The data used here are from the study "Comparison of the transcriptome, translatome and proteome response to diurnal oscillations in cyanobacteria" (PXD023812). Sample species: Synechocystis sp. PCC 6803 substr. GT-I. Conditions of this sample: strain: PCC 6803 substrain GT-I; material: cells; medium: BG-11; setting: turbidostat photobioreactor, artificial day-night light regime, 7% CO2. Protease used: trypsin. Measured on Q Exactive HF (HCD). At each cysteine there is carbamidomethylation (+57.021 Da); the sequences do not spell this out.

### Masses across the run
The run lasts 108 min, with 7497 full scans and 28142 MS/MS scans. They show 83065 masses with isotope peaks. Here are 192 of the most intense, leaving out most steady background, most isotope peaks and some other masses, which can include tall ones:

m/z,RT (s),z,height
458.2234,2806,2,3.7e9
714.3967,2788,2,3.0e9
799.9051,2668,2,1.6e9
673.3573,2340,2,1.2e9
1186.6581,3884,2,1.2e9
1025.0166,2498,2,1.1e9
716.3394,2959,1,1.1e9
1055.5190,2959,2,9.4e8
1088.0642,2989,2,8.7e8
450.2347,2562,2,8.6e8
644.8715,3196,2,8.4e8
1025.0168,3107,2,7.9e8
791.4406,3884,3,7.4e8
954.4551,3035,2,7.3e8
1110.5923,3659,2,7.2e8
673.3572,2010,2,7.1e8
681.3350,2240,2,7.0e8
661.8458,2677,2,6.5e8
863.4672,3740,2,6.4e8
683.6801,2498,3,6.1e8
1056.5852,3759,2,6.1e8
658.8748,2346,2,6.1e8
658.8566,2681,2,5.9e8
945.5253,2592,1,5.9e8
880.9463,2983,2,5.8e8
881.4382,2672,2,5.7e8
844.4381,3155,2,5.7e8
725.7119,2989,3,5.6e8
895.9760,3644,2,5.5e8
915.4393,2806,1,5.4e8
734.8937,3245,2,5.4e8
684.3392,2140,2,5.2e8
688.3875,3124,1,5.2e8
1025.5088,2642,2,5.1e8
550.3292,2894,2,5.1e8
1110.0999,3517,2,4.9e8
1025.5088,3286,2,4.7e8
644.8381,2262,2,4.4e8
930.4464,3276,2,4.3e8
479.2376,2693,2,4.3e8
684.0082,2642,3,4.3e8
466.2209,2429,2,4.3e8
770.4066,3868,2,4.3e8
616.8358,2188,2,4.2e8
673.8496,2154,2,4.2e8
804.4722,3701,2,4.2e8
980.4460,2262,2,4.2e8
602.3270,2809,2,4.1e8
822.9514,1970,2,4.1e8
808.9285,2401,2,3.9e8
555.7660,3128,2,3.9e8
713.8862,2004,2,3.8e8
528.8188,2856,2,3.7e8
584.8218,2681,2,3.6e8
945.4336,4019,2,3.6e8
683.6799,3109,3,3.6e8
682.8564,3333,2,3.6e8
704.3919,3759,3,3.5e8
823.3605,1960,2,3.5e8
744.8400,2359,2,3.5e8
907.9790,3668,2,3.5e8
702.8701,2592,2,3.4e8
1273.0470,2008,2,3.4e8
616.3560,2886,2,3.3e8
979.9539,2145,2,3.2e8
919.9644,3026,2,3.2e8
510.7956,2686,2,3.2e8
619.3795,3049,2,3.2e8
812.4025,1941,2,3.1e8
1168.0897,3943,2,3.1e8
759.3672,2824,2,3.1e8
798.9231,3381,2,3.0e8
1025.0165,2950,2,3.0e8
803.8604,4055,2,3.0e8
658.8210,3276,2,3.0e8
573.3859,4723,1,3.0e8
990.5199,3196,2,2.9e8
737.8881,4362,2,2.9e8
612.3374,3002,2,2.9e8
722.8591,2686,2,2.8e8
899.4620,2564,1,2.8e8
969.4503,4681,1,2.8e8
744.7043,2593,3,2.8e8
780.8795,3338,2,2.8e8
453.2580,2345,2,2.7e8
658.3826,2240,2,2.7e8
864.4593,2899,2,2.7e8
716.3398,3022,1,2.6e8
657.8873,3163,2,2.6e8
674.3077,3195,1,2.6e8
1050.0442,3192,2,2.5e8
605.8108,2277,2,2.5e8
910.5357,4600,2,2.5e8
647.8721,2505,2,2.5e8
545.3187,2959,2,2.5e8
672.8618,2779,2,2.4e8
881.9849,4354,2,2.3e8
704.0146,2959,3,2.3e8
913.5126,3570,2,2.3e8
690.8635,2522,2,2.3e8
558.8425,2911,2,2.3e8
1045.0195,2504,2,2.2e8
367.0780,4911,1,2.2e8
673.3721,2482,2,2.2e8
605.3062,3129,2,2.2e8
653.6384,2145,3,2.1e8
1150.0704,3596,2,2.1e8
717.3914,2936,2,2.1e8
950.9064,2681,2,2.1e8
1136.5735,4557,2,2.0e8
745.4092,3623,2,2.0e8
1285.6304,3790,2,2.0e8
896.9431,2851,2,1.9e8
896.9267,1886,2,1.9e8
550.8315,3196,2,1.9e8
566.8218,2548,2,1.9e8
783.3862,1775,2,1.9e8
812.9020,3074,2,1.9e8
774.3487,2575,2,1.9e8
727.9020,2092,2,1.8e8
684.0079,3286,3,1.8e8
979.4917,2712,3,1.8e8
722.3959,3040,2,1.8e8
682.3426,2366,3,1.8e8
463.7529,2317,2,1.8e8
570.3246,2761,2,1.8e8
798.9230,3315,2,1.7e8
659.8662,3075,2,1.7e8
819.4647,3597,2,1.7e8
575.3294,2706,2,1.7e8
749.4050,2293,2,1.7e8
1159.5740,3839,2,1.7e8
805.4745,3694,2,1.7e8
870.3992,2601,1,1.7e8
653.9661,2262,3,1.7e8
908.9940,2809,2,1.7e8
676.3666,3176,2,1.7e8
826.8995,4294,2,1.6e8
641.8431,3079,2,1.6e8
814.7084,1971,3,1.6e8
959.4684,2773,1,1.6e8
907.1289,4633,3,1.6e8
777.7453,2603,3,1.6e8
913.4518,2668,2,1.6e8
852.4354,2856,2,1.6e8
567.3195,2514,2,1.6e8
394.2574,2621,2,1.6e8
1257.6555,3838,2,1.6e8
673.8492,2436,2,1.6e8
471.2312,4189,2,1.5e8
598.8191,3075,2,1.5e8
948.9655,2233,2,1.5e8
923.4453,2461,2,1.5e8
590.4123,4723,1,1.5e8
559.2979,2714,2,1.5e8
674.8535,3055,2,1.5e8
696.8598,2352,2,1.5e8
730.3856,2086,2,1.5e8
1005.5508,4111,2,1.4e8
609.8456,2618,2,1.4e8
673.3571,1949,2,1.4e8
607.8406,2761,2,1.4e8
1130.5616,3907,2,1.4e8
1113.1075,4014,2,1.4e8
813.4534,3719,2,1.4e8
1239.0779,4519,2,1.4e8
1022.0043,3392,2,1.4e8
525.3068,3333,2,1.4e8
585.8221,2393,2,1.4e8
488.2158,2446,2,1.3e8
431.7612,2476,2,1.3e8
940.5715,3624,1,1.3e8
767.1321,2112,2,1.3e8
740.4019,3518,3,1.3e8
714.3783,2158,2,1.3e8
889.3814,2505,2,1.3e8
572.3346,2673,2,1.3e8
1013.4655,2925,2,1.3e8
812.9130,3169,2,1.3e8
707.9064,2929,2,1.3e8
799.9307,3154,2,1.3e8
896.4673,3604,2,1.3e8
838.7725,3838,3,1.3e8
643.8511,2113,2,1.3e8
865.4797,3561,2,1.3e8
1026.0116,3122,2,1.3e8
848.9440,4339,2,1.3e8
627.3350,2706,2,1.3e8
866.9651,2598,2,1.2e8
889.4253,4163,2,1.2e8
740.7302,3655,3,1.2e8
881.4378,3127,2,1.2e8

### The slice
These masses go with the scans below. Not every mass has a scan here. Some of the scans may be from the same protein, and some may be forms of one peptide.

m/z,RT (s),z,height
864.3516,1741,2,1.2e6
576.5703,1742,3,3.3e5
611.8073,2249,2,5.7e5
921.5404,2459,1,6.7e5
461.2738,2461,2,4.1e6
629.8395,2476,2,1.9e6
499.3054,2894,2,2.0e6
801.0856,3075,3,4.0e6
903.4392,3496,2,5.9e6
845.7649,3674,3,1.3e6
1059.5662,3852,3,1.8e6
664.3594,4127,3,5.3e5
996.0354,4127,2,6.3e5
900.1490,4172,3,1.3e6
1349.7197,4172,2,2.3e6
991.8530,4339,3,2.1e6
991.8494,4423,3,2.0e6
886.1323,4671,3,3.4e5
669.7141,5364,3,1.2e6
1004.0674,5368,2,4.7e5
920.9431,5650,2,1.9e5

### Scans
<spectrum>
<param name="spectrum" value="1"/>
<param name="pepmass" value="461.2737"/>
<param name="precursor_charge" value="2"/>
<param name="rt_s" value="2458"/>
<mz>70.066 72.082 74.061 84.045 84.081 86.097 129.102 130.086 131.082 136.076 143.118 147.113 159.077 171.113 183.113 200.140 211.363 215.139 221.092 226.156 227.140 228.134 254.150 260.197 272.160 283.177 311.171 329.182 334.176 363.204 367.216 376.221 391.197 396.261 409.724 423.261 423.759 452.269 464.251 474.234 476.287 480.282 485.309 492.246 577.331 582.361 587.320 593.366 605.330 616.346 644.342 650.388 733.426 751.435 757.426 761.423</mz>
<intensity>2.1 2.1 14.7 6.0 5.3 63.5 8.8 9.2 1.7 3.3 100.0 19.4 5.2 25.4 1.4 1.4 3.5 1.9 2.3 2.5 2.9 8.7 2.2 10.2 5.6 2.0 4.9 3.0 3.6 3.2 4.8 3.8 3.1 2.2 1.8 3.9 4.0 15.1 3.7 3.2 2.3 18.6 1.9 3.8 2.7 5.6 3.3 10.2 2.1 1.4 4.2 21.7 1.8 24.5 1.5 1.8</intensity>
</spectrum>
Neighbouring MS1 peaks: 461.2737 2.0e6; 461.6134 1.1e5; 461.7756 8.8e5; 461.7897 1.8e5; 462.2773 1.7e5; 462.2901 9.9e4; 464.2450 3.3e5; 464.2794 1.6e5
Explained peaks: 74.061 = imm(T), 84.081 = imm(K-NH3), 86.097 = imm(L/I), 129.102 = y(1)-H2O, 130.086 = y(1)-NH3, 131.082 = int. TG-CO, 136.076 = imm(Y), 143.118 = a(2), 147.113 = y(1), 159.077 = int. TG, 171.113 = b(2), 215.139 = int. LT, 221.092 = int. GY, 228.134 = int. GLG, 254.150 = b(3)-H2O, 260.197 = y(2), 272.160 = b(3), 311.171 = b(4)-H2O, 329.182 = b(4), 334.176 = int. LGY, 367.216 = y(7)-H2O^2, 376.221 = y(7)^2, 391.197 = int. GLGY, 423.261 = y(3), 423.759 = y(8)-H2O^2, 452.269 = p-H2O^2, 480.282 = y(4), 593.366 = y(5), 644.342 = b(7)-H2O, 650.388 = y(6), 733.426 = y(7)-H2O, 751.435 = y(7), 757.426 = b(8)-H2O
Interpretation: GLTGLGYLK
Match probability: 99%

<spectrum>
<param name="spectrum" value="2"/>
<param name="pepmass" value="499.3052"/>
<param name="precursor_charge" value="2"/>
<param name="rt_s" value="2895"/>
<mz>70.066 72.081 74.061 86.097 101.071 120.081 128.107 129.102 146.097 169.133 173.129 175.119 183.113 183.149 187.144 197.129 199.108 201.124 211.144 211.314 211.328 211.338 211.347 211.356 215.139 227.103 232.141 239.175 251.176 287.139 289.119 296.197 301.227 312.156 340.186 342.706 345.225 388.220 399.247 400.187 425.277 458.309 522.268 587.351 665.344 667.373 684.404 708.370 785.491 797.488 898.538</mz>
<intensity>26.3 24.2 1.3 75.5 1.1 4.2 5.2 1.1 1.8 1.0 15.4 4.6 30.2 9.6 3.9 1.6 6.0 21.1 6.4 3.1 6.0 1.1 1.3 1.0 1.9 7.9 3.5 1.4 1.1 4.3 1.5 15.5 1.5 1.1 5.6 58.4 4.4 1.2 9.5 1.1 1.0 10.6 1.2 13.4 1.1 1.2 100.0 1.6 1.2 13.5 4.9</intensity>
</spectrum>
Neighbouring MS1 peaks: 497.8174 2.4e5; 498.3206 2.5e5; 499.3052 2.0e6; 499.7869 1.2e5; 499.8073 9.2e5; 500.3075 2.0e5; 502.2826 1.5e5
Explained peaks: 70.066 = imm(P), 72.081 = imm(V), 74.061 = imm(T), 86.097 = imm(L/I), 173.129 = a(2), 175.119 = y(1), 183.113 = b(2)-H2O, 183.149 = int. LP-CO, 187.144 = int. TL-CO, 197.129 = int. TL-H2O, 199.108 = int. PE-CO, 201.124 = b(2), 211.144 = int. LP, 215.139 = int. TL, 227.103 = int. PE, 232.141 = y(2), 296.197 = b(3)-H2O, 340.186 = int. LPE, 342.706 = y(6)^2, 345.225 = y(3), 399.247 = y(7)^2, 458.309 = y(4), 587.351 = y(5), 667.373 = y(6)-NH3, 684.404 = y(6), 797.488 = y(7), 898.538 = y(8)
Interpretation: VTLPELIGR
Match probability: 99%

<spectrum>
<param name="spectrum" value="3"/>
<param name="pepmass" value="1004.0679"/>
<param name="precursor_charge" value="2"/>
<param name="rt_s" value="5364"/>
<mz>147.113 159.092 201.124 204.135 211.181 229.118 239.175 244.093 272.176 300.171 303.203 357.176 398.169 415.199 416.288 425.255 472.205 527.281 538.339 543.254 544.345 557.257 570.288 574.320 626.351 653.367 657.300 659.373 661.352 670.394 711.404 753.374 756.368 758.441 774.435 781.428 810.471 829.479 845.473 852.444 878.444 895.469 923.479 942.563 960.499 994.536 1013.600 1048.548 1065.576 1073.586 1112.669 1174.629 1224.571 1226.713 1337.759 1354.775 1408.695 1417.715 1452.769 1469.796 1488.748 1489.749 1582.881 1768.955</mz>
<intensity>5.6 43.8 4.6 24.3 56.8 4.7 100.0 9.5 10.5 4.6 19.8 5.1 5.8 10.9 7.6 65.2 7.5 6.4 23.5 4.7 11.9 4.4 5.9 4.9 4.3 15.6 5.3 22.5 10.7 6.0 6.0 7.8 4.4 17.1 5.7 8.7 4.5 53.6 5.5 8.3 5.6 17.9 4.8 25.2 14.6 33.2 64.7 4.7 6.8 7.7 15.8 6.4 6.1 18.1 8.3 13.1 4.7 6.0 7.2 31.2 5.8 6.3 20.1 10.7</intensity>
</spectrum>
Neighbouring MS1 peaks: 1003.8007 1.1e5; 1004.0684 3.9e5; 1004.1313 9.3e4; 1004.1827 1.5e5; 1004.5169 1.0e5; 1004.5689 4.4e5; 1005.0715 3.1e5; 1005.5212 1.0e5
Explained peaks: 147.113 = y(1), 159.092 = imm(W), 201.124 = int. LD-CO, 204.135 = y(2), 211.181 = a(2), 229.118 = int. LD, 239.175 = b(2), 244.093 = int. DQ, 272.176 = int. LW-CO, 300.171 = int. LW, 303.203 = y(3), 357.176 = int. LDQ, 415.199 = int. WLD, 416.288 = y(4), 425.255 = b(3), 538.339 = b(4), 543.254 = int. WLDQ, 544.345 = y(5), 653.367 = b(5), 659.373 = y(6), 758.441 = y(7), 781.428 = b(6), 829.479 = y(8), 878.444 = b(7)-NH3, 895.469 = b(7), 942.563 = y(9), 994.536 = b(8), 1013.600 = y(10), 1048.548 = b(9)-NH3, 1065.576 = b(9), 1112.669 = y(11), 1226.713 = y(12), 1354.775 = y(13), 1452.769 = y(14)-NH3, 1469.796 = y(14), 1582.881 = y(15), 1768.955 = y(16)
Interpretation: (+26)-VLWLDQNVAIAVDQIVGK
Match probability: 85%

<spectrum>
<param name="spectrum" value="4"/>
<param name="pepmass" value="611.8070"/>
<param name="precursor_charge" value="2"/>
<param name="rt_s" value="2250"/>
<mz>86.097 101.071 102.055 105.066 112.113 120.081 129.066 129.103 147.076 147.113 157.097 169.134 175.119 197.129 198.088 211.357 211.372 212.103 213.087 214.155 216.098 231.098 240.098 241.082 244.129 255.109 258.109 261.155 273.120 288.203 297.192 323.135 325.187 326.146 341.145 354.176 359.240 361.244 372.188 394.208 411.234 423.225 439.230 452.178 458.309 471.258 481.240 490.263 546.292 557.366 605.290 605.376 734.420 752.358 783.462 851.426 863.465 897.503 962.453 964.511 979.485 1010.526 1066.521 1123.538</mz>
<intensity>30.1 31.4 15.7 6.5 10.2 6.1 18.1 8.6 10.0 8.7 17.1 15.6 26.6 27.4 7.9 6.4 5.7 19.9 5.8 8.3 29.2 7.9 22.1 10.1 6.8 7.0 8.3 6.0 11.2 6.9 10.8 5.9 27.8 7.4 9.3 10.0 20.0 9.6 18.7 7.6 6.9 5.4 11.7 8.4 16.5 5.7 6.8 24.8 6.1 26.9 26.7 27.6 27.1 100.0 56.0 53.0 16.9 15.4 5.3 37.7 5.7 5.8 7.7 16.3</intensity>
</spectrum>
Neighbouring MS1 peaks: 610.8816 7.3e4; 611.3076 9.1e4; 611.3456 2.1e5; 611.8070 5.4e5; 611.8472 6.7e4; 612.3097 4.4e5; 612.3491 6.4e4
Explained peaks: 86.097 = imm(L/I), 101.071 = imm(Q), 120.081 = imm(F), 129.103 = a(2), 157.097 = b(2), 175.119 = y(1), 244.129 = b(3), 255.109 = int. GSQ-H2O, 273.120 = int. GSQ, 288.203 = y(2), 354.176 = b(4)-H2O, 372.188 = b(4), 471.258 = b(5), 481.240 = y(8)-H2O^2, 490.263 = y(4), 605.290 = y(5), 752.358 = y(6), 851.426 = y(7), 962.453 = y(8)-NH3, 979.485 = y(8), 1066.521 = y(9), 1123.538 = y(10)
Interpretation: VGSQVFDS(fo)SLR
Match probability: 45%
Close rivals: VGSQVFDSS(fo)LR (prob. 45%)
The doubt is over which residue is modified.

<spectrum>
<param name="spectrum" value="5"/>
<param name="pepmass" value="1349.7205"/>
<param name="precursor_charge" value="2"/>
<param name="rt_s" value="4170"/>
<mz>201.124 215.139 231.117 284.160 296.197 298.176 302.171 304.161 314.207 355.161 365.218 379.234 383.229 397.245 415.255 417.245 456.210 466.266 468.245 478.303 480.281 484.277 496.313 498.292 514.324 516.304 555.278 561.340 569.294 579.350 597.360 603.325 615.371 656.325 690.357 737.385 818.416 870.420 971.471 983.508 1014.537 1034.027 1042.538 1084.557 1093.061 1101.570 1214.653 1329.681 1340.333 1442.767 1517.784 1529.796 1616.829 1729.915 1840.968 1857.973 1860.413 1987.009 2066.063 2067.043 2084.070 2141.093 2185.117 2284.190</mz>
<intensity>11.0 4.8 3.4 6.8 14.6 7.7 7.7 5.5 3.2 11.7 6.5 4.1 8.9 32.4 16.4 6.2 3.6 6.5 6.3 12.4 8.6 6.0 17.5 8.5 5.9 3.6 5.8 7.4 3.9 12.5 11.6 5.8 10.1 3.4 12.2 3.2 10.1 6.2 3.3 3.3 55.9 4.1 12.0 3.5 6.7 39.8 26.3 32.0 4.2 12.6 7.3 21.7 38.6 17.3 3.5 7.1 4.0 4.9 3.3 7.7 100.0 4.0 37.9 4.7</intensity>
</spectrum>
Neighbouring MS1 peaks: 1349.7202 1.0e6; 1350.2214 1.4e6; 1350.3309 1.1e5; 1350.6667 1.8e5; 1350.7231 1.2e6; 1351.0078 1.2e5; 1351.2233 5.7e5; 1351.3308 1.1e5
Explained peaks: 201.124 = b(2), 215.139 = int. TI, 284.160 = int. SPV, 296.197 = b(3)-H2O, 298.176 = int. VTP, 302.171 = int. TVT, 304.161 = y(2), 314.207 = b(3), 355.161 = int. PEQ, 397.245 = b(4)-H2O, 415.255 = b(4), 417.245 = y(3), 456.210 = int. TPEQ, 468.245 = int. PEQL, 496.313 = b(5)-H2O, 514.324 = b(5), 555.278 = int. PEQLS, 597.360 = b(6)-H2O, 603.325 = y(4), 615.371 = b(6), 690.357 = y(5), 818.416 = y(6), 1014.537 = y(8), 1034.027 = y(18)-NH3^2, 1042.538 = y(18)^2, 1093.061 = y(19)^2, 1101.570 = y(9), 1214.653 = y(10), 1329.681 = y(11), 1442.767 = y(12), 1529.796 = y(13), 1616.829 = y(14), 1729.915 = y(15), 1857.973 = y(16), 1987.009 = y(17), 2066.063 = y(18)-H2O, 2067.043 = y(18)-NH3, 2084.070 = y(18), 2185.117 = y(19), 2284.190 = y(20)
Interpretation: VTITVTPEQLSSLDLSPVQSWLER
Match probability: 99%

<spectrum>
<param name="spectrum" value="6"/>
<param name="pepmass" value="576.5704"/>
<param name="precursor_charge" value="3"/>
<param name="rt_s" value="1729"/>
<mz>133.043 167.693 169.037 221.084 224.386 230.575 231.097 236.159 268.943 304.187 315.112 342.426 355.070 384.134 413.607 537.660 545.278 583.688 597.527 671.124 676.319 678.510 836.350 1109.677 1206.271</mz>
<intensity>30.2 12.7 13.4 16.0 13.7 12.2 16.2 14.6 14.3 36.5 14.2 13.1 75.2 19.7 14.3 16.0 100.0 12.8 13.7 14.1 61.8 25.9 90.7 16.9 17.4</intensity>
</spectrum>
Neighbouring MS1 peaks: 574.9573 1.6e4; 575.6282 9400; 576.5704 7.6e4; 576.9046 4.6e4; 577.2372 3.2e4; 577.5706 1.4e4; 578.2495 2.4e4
Explained peaks: 133.043 = imm(C(cam)), 231.097 = b(2), 315.112 = int. PGC, 545.278 = y(5), 676.319 = y(6), 836.350 = y(7)
Interpretation: TEM(ox)PGCSLCMGNQAR
Match probability: 90%

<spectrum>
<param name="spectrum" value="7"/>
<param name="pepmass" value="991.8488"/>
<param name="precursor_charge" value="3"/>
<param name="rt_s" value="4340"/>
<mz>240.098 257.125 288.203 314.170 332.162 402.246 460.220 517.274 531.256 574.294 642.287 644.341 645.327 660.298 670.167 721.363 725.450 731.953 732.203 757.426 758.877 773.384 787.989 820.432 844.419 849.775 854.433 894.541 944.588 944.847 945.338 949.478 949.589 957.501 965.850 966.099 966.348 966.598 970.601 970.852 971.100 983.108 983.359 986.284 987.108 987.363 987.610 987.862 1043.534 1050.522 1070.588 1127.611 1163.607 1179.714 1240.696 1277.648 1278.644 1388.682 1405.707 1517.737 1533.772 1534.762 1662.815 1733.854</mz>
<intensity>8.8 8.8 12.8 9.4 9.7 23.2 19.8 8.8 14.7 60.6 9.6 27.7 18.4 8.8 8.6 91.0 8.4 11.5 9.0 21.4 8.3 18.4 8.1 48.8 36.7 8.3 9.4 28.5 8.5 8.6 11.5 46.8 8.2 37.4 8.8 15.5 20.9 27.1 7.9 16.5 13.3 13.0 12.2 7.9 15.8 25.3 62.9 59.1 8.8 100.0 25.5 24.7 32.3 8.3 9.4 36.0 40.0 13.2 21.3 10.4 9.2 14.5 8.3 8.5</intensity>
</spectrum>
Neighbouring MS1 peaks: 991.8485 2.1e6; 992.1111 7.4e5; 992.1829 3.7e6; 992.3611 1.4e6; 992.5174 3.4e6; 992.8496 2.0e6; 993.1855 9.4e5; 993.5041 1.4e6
Explained peaks: 288.203 = y(2), 314.170 = b(3), 332.162 = int. PYA, 402.246 = y(3), 460.220 = int. PYAQ, 517.274 = y(4), 531.256 = int. PYAQA, 644.341 = int. PYAQAL, 645.327 = b(6), 721.363 = y(6), 758.877 = y(13)-H2O^2, 773.384 = b(7), 820.432 = y(7), 844.419 = b(8), 949.478 = y(8), 957.501 = b(9), 1050.522 = y(9), 1070.588 = b(10), 1127.611 = b(11), 1163.607 = y(10), 1240.696 = b(12), 1277.648 = y(11), 1278.644 = y(11) M+1, 1388.682 = y(12)-NH3, 1405.707 = y(12), 1517.737 = y(13)-NH3, 1534.762 = y(13), 1662.815 = y(14), 1733.854 = y(15)
Interpretation: IAEPYAQALIGLAQQ(deam)QNLTEVFGDNLR
Match probability: 60%
Close rivals: IAEPYAQALIGLAQ(deam)QQNLTEVFGDNLR (prob. 35%)
The doubt is over which residue is modified.

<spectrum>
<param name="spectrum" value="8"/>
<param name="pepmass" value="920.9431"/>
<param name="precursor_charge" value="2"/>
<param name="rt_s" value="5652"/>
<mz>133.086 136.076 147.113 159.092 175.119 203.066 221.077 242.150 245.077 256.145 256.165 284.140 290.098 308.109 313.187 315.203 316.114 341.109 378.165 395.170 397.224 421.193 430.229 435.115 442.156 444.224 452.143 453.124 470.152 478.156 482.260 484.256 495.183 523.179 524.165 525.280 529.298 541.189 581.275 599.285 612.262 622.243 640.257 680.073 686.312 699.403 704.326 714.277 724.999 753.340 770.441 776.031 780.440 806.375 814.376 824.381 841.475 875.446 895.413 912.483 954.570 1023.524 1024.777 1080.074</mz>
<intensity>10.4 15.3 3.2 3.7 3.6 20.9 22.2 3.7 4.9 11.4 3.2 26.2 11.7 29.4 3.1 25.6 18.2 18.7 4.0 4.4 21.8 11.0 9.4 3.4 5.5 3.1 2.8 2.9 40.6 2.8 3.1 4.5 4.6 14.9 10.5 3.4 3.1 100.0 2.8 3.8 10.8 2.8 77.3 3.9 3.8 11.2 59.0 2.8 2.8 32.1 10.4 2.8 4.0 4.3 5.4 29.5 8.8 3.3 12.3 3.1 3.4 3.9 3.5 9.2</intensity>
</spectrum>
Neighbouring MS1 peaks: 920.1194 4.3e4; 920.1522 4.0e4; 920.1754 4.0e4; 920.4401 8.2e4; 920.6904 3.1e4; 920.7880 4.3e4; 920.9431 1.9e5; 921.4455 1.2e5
Explained peaks: no ion series assigned
Interpretation: no peptide assigned
Several fragments fit a peptide of similar m/z: EFNVGYNAASLEYVDMLAAGIVDPAK [z=3] - 147.113 = y(1), 315.203 = y(3), 430.229 = y(4), 529.298 = y(5), 699.403 = y(7), 770.441 = y(8), 841.475 = y(9)

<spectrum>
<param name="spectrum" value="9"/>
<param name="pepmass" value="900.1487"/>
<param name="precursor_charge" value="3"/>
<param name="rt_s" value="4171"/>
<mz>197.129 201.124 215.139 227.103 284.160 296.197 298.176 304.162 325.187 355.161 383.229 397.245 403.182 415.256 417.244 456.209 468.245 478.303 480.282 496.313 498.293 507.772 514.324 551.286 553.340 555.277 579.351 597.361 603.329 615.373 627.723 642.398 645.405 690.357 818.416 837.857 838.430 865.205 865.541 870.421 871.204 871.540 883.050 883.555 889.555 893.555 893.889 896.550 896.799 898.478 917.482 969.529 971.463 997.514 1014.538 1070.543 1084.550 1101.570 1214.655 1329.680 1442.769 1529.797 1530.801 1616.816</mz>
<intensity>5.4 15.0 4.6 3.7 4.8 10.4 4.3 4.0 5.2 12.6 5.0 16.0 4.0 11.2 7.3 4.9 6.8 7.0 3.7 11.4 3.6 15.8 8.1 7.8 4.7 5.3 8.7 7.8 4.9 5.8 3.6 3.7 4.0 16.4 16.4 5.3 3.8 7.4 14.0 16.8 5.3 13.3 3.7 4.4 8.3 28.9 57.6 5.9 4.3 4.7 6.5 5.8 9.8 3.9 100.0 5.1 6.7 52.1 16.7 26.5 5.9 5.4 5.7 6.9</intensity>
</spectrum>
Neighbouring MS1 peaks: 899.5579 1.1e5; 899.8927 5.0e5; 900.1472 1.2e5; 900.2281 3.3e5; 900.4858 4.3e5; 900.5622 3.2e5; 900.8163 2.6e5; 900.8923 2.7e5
Same neutral mass as scan 5, in a different charge state and at about the same time. Shared peaks include that scan's y(6), y(8), y(9), y(10), y(11), y(12), y(13) and y(14).
Explained peaks: 197.129 = int. PV, 201.124 = b(2), 215.139 = int. TI, 227.103 = int. PE, 284.160 = int. SPV, 296.197 = b(3)-H2O, 298.176 = int. VTP, 304.162 = y(2), 325.187 = int. PVQ, 355.161 = int. PEQ, 397.245 = b(4)-H2O, 403.182 = int. SSLD, 415.256 = b(4), 417.244 = y(3), 456.209 = int. TPEQ, 468.245 = int. PEQL, 496.313 = b(5)-H2O, 507.772 = y(8)^2, 514.324 = b(5), 551.286 = y(9)^2, 555.277 = int. PEQLS, 597.361 = b(6)-H2O, 603.329 = y(4), 615.373 = b(6), 690.357 = y(5), 818.416 = y(6), 917.482 = y(7), 969.529 = b(9), 997.514 = y(8)-NH3, 1014.538 = y(8), 1084.550 = y(9)-NH3, 1101.570 = y(9), 1214.655 = y(10), 1329.680 = y(11), 1442.769 = y(12), 1529.797 = y(13), 1530.801 = y(13) M+1, 1616.816 = y(14)
Interpretation: VTITVTPEQLSSLDLSPVQSWLER
Match probability: 99%

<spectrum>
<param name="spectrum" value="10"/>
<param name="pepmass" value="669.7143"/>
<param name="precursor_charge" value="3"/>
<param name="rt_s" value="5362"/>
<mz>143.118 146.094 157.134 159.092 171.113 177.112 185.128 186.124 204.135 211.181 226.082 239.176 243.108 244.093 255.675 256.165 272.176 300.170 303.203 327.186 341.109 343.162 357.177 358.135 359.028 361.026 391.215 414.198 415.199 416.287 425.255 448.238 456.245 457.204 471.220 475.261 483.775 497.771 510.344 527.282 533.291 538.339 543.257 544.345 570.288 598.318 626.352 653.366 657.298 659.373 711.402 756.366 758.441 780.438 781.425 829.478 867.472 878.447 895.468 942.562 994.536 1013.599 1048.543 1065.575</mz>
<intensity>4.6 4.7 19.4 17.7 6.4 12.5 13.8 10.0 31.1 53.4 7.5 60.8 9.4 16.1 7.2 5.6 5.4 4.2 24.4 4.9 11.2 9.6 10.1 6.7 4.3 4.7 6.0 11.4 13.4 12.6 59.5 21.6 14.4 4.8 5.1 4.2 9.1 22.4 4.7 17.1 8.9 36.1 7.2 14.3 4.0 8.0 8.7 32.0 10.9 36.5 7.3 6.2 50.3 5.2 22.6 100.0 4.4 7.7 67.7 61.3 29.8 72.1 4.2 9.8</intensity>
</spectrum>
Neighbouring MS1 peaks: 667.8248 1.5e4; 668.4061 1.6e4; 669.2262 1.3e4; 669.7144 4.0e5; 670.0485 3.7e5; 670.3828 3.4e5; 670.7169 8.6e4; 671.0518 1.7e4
Same neutral mass as scan 3, at another charge and at about the same time. Recurring here: scan 3's y(3), y(4), y(5), y(6), y(7), y(8), y(9) and y(10).
Explained peaks: 143.118 = int. VA-CO, 157.134 = int. AI-CO, 159.092 = imm(W), 171.113 = int. VA, 185.128 = int. AI, 186.124 = y(2)-H2O, 204.135 = y(2), 211.181 = a(2), 239.176 = b(2), 243.108 = int. QN, 244.093 = int. DQ, 256.165 = int. AIA, 272.176 = int. LW-CO, 300.170 = int. LW, 303.203 = y(3), 343.162 = int. VDQ, 357.177 = int. LDQ, 358.135 = int. DQN, 414.198 = int. AVDQ, 415.199 = int. WLD, 416.287 = y(4), 425.255 = b(3), 456.245 = int. VDQI, 457.204 = int. DQNV, 471.220 = int. LDQN, 510.344 = a(4), 538.339 = b(4), 543.257 = int. WLDQ, 544.345 = y(5), 653.366 = b(5), 659.373 = y(6), 758.441 = y(7), 781.425 = b(6), 829.478 = y(8), 867.472 = a(7), 878.447 = b(7)-NH3, 895.468 = b(7), 942.562 = y(9), 994.536 = b(8), 1013.599 = y(10), 1048.543 = b(9)-NH3, 1065.575 = b(9)
Interpretation: (+26)-VLWLDQNVAIAVDQIVGK
Match probability: 80%

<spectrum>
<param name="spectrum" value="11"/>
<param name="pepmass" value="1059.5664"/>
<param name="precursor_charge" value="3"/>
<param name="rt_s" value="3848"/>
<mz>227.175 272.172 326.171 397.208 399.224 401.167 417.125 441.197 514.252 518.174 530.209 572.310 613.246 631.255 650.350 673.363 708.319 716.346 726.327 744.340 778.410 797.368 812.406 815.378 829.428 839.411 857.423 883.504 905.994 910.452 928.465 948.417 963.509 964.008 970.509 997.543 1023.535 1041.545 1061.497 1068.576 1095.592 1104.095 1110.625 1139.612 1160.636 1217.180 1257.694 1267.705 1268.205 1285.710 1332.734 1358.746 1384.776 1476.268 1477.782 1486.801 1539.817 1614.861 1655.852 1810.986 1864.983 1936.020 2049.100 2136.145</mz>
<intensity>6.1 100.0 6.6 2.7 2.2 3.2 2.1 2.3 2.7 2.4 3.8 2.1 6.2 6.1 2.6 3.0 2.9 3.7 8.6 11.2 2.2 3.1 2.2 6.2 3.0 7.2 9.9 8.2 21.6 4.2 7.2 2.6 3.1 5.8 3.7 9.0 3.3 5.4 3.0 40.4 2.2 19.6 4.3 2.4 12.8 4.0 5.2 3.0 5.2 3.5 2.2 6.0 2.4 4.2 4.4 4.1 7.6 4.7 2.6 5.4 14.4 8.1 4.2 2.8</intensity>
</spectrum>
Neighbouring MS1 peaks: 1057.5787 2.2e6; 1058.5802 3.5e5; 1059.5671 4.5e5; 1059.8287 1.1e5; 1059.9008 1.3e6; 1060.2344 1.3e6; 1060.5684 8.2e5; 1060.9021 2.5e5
Explained peaks: 227.175 = b(2), 272.172 = y(2), 326.171 = int. PID, 397.208 = int. APID, 399.224 = b(4), 401.167 = int. IGDD, 417.125 = int. GDDE, 514.252 = b(5), 572.310 = y(5), 650.350 = int. PIDPVQ, 673.363 = y(6), 716.346 = a(7), 726.327 = b(7)-H2O, 744.340 = b(7), 829.428 = a(8), 839.411 = b(8)-H2O, 857.423 = b(8), 883.504 = y(8), 905.994 = y(16)^2, 963.509 = y(17)^2, 964.008 = y(17)^2 M+1, 970.509 = b(9), 997.543 = y(9), 1023.535 = b(10)-H2O, 1041.545 = b(10), 1068.576 = y(19)^2, 1095.592 = y(20)-NH3^2, 1104.095 = y(20)^2, 1110.625 = y(10), 1160.636 = y(21)^2, 1217.180 = y(22)^2, 1257.694 = y(11), 1267.705 = y(23)^2, 1268.205 = y(23)^2 M+1, 1358.746 = y(12), 1486.801 = y(13), 1614.861 = y(14), 1810.986 = y(16), 2136.145 = y(19)
Interpretation: LIGDDETLLAPIDPVQQTFINPLTGKDPR
Match probability: 99%

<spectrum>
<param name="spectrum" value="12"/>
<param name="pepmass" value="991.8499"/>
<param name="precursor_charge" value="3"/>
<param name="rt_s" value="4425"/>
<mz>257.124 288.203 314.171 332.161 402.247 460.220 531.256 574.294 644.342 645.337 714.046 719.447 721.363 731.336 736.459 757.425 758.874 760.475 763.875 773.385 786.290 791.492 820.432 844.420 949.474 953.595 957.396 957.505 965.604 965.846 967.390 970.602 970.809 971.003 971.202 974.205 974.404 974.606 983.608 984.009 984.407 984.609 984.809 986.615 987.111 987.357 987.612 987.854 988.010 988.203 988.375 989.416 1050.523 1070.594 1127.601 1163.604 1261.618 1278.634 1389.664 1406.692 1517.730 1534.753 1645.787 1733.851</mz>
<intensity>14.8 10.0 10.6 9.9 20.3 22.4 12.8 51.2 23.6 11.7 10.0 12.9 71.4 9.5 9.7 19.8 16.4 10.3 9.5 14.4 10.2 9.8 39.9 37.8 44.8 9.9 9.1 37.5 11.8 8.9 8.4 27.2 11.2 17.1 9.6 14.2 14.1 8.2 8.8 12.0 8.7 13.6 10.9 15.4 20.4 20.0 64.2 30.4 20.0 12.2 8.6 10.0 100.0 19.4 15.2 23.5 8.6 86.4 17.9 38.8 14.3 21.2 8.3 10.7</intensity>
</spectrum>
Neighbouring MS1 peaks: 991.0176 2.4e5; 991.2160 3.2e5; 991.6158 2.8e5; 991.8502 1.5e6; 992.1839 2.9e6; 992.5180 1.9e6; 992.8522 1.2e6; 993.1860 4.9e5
Explained peaks: 257.124 = int. QQ, 288.203 = y(2), 314.171 = b(3), 332.161 = int. PYA, 402.247 = y(3), 460.220 = int. PYAQ, 531.256 = int. PYAQA, 574.294 = b(5), 644.342 = int. PYAQAL, 721.363 = y(6), 758.874 = y(13)-H2O^2, 773.385 = b(7), 820.432 = y(7), 844.420 = b(8), 949.474 = y(8), 957.505 = b(9), 1050.523 = y(9), 1070.594 = b(10), 1127.601 = b(11), 1163.604 = y(10), 1261.618 = y(11)-NH3, 1278.634 = y(11), 1389.664 = y(12)-NH3, 1406.692 = y(12), 1517.730 = y(13)-NH3, 1534.753 = y(13), 1645.787 = y(14)-NH3, 1733.851 = y(15)
Interpretation: IAEPYAQALIGLAQQQN(deam)LTEVFGDNLR
Match probability: 99%

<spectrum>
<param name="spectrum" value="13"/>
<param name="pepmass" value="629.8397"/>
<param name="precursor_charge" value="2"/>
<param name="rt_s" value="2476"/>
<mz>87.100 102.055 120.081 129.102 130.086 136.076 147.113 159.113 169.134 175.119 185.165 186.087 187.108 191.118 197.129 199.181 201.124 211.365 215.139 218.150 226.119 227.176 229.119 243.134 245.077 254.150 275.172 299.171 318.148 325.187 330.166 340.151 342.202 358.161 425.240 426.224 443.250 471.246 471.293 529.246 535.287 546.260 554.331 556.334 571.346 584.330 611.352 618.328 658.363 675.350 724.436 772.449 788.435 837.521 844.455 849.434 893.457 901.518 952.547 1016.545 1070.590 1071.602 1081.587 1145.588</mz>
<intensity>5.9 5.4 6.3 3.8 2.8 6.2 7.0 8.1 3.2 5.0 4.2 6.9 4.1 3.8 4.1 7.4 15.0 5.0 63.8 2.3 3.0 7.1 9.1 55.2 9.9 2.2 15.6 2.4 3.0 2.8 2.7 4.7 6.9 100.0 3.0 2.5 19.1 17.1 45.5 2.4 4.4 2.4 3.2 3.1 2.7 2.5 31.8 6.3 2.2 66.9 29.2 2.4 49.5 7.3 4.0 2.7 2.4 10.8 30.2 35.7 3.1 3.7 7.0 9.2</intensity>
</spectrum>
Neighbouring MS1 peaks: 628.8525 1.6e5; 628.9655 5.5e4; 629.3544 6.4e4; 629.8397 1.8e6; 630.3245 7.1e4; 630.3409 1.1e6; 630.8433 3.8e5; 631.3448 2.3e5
Explained peaks: 102.055 = imm(E), 129.102 = y(1)-H2O, 130.086 = y(1)-NH3, 147.113 = y(1), 169.134 = int. PV-CO, 197.129 = int. PV, 199.181 = int. IL-CO, 201.124 = y(2)-NH3, 215.139 = a(2), 218.150 = y(2), 227.176 = int. IL, 229.119 = int. DI, 243.134 = b(2), 245.077 = int. ED, 254.150 = int. PVG, 275.172 = y(3), 318.148 = int. LGM(ox), 325.187 = int. PVGA, 330.166 = a(3), 340.151 = b(3)-H2O, 342.202 = int. DIL, 358.161 = b(3), 443.250 = a(4), 471.246 = b(4), 471.293 = y(5), 554.331 = y(6)-CH4SO, 556.334 = a(5), 584.330 = b(5), 611.352 = y(7)-CH4SO, 618.328 = y(6), 675.350 = y(7), 724.436 = y(8)-CH4SO, 788.435 = y(8), 837.521 = y(9)-CH4SO, 901.518 = y(9), 952.547 = y(10)-CH4SO, 1016.545 = y(10), 1081.587 = y(11)-CH4SO, 1145.588 = y(11)
Interpretation: IEDILGM(ox)PVGAK
Match probability: 99%

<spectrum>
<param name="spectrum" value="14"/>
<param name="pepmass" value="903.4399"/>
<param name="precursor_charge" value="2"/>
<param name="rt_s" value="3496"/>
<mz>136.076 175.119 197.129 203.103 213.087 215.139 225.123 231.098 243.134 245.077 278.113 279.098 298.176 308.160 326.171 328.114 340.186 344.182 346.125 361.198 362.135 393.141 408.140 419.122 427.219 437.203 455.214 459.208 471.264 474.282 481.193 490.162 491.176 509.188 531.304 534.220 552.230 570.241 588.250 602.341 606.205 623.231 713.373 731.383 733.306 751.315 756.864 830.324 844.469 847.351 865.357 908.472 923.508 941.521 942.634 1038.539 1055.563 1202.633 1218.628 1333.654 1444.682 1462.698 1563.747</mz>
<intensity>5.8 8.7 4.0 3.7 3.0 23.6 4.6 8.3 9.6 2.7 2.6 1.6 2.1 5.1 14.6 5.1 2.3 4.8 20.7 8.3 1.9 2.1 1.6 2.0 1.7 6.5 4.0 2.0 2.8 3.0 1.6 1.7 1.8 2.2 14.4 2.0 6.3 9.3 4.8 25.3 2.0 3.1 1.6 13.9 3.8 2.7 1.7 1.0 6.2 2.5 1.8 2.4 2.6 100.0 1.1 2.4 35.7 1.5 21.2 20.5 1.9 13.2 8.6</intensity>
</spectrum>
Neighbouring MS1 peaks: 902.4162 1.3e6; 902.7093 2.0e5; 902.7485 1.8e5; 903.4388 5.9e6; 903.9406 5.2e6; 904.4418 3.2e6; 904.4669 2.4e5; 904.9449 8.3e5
Explained peaks: 136.076 = imm(Y), 175.119 = y(1), 203.103 = int. TE-CO, 213.087 = int. TE-H2O, 215.139 = a(2), 225.123 = b(2)-H2O, 231.098 = int. TE, 243.134 = b(2), 245.077 = int. ED, 278.113 = int. YN, 279.098 = int. DY, 326.171 = b(3)-H2O, 328.114 = int. TED-H2O, 340.186 = int. PLE, 344.182 = b(3), 346.125 = int. TED, 361.198 = y(2), 393.141 = int. DYN, 408.140 = int. EDY, 455.214 = b(4)-H2O, 459.208 = int. LTED, 471.264 = y(8)^2, 474.282 = y(3), 509.188 = int. TEDY, 531.304 = y(4), 570.241 = b(5)-H2O, 588.250 = b(5), 602.341 = y(5), 713.373 = y(6)-H2O, 731.383 = y(6), 733.306 = b(6)-H2O, 751.315 = b(6), 844.469 = y(7), 847.351 = b(7)-H2O, 865.357 = b(7), 923.508 = y(8)-H2O, 941.521 = y(8), 1038.539 = y(9)-NH3, 1055.563 = y(9), 1218.628 = y(10), 1333.654 = y(11), 1444.682 = y(12)-H2O, 1462.698 = y(12), 1563.747 = y(13)
Interpretation: ELTEDYNPLEAGLWR
Match probability: 99%

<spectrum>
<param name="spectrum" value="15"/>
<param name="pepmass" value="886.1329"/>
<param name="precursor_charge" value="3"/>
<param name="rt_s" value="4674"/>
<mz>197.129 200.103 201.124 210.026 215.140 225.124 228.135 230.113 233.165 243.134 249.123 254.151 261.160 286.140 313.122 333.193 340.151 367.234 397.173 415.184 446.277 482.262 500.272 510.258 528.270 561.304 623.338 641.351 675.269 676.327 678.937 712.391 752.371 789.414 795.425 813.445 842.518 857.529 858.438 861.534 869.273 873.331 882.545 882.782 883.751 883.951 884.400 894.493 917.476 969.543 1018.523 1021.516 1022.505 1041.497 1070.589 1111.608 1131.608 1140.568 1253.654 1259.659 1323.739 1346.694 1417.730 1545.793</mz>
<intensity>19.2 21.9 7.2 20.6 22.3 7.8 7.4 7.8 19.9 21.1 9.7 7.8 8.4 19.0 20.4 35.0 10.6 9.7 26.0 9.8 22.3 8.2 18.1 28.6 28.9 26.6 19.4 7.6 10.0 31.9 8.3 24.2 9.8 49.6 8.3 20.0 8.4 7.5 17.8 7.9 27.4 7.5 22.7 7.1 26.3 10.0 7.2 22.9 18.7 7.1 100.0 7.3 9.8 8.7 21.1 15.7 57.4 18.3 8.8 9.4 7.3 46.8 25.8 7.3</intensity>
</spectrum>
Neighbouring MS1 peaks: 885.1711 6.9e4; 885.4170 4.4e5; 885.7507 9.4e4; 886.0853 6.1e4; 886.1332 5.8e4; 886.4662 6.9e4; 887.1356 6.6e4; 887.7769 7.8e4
Explained peaks: 200.103 = int. QA, 201.124 = int. TV, 215.140 = a(2), 225.124 = b(2)-H2O, 228.135 = int. VQ, 230.113 = int. TQ, 243.134 = b(2), 286.140 = int. LDG, 333.193 = y(2), 340.151 = b(3)-H2O, 397.173 = b(4)-H2O, 415.184 = b(4), 446.277 = y(3), 500.272 = a(5), 510.258 = b(5)-H2O, 528.270 = b(5), 561.304 = y(4), 623.338 = b(6)-H2O, 641.351 = b(6), 676.327 = y(5), 712.391 = b(7), 789.414 = y(6), 795.425 = b(8)-H2O, 813.445 = b(8), 894.493 = b(9)-H2O, 917.476 = y(7), 1018.523 = y(8), 1111.608 = b(11), 1131.608 = y(9), 1259.659 = y(10), 1346.694 = y(11), 1417.730 = y(12), 1545.793 = y(13)
Interpretation: ELDGLLATVQAQASQITQIDDLWK
Match probability: 99%

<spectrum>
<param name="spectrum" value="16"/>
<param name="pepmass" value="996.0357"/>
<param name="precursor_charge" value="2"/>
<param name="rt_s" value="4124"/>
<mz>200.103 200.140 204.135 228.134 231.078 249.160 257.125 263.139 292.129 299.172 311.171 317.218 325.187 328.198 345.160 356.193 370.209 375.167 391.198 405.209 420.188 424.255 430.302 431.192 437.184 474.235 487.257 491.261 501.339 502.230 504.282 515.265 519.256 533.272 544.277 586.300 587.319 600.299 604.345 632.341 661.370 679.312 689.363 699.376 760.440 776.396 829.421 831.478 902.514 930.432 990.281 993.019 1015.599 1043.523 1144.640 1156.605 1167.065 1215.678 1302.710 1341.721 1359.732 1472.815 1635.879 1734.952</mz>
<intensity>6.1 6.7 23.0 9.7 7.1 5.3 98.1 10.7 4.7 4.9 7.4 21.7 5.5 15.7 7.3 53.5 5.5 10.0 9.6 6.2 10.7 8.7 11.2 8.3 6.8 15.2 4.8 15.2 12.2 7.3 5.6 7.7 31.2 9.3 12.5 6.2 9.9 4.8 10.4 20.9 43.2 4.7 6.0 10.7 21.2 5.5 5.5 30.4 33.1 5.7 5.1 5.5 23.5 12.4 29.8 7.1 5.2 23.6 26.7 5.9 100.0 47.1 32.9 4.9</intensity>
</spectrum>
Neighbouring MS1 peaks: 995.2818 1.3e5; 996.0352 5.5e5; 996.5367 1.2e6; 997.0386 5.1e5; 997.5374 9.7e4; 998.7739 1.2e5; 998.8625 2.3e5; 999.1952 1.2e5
Explained peaks: 200.103 = int. AQ, 200.140 = int. QV-CO, 204.135 = y(2), 228.134 = int. QV, 257.125 = b(3), 263.139 = int. VY, 299.172 = int. AQV, 317.218 = y(3), 328.198 = a(4), 345.160 = int. CAL, 356.193 = b(4), 391.198 = int. QVY, 430.302 = y(4), 491.261 = a(5), 501.339 = y(5), 502.230 = b(5)-NH3, 504.282 = int. QVYL, 519.256 = b(5), 604.345 = a(6), 632.341 = b(6), 661.370 = y(6), 689.363 = b(7), 760.440 = y(7), 776.396 = b(8), 829.421 = b(9)-H2O, 831.478 = y(8), 902.514 = y(9), 1015.599 = y(10), 1144.640 = y(11), 1215.678 = y(12), 1302.710 = y(13), 1341.721 = y(14)-H2O, 1359.732 = y(14), 1472.815 = y(15), 1635.879 = y(16), 1734.952 = y(17)
Interpretation: GAQVYLGSAELAAVCALLGK
Match probability: 99%

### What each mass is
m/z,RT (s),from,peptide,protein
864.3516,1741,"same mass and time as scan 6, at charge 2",TEM(ox)PGCSLCMGNQAR,acnB
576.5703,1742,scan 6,TEM(ox)PGCSLCMGNQAR,acnB
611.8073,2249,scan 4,VGSQVFDS(fo)SLR (site uncertain),atpH
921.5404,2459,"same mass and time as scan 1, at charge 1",GLTGLGYLK,Slr0635 protein (Q55712)
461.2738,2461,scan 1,GLTGLGYLK,Slr0635 protein (Q55712)
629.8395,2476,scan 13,IEDILGM(ox)PVGAK,acnB
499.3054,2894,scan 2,VTLPELIGR,slr0863
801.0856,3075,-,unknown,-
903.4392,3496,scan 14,ELTEDYNPLEAGLWR,Slr0635 protein (Q55712)
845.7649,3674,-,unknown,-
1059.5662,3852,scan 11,LIGDDETLLAPIDPVQQTFINPLTGKDPR,slr0863
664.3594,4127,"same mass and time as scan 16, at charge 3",GAQVYLGSAELAAVCALLGK,acnB
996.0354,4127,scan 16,GAQVYLGSAELAAVCALLGK,acnB
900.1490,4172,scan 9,VTITVTPEQLSSLDLSPVQSWLER,Slr1097 protein (P72741)
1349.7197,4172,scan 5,VTITVTPEQLSSLDLSPVQSWLER,Slr1097 protein (P72741)
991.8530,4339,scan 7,IAEPYAQALIGLAQQ(deam)QNLTEVFGDNLR (site uncertain),atpH
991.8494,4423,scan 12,IAEPYAQALIGLAQQQN(deam)LTEVFGDNLR,atpH
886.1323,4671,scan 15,ELDGLLATVQAQASQITQIDDLWK,frp
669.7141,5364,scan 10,(+26)-VLWLDQNVAIAVDQIVGK (uncertain),"slr0923, if the peptide is right"
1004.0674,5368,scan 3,(+26)-VLWLDQNVAIAVDQIVGK,slr0923
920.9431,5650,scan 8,unknown,-

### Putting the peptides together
- Scans 1 and 14: 2 peptides of Slr0635 protein (slr0635, Q55712). These scans cover residues 198-212 and 270-278 of its 312 residues.
- Scans 2 and 11: 2 peptides of Metalloprotease slr0863 (slr0863, P73754). These scans cover residues 8-16 and 88-116 of its 463 residues.
- Scans 4, 7 and 12: 2 peptides of ATP synthase subunit delta (atpH, P27180). These scans cover residues 10-36 and 161-171 of its 185 residues.
- Scans 6, 13 and 16: 3 peptides of Aconitate hydratase B (acnB, P74582). These scans cover residues 753-767, 789-808 and 857-868 of its 868 residues.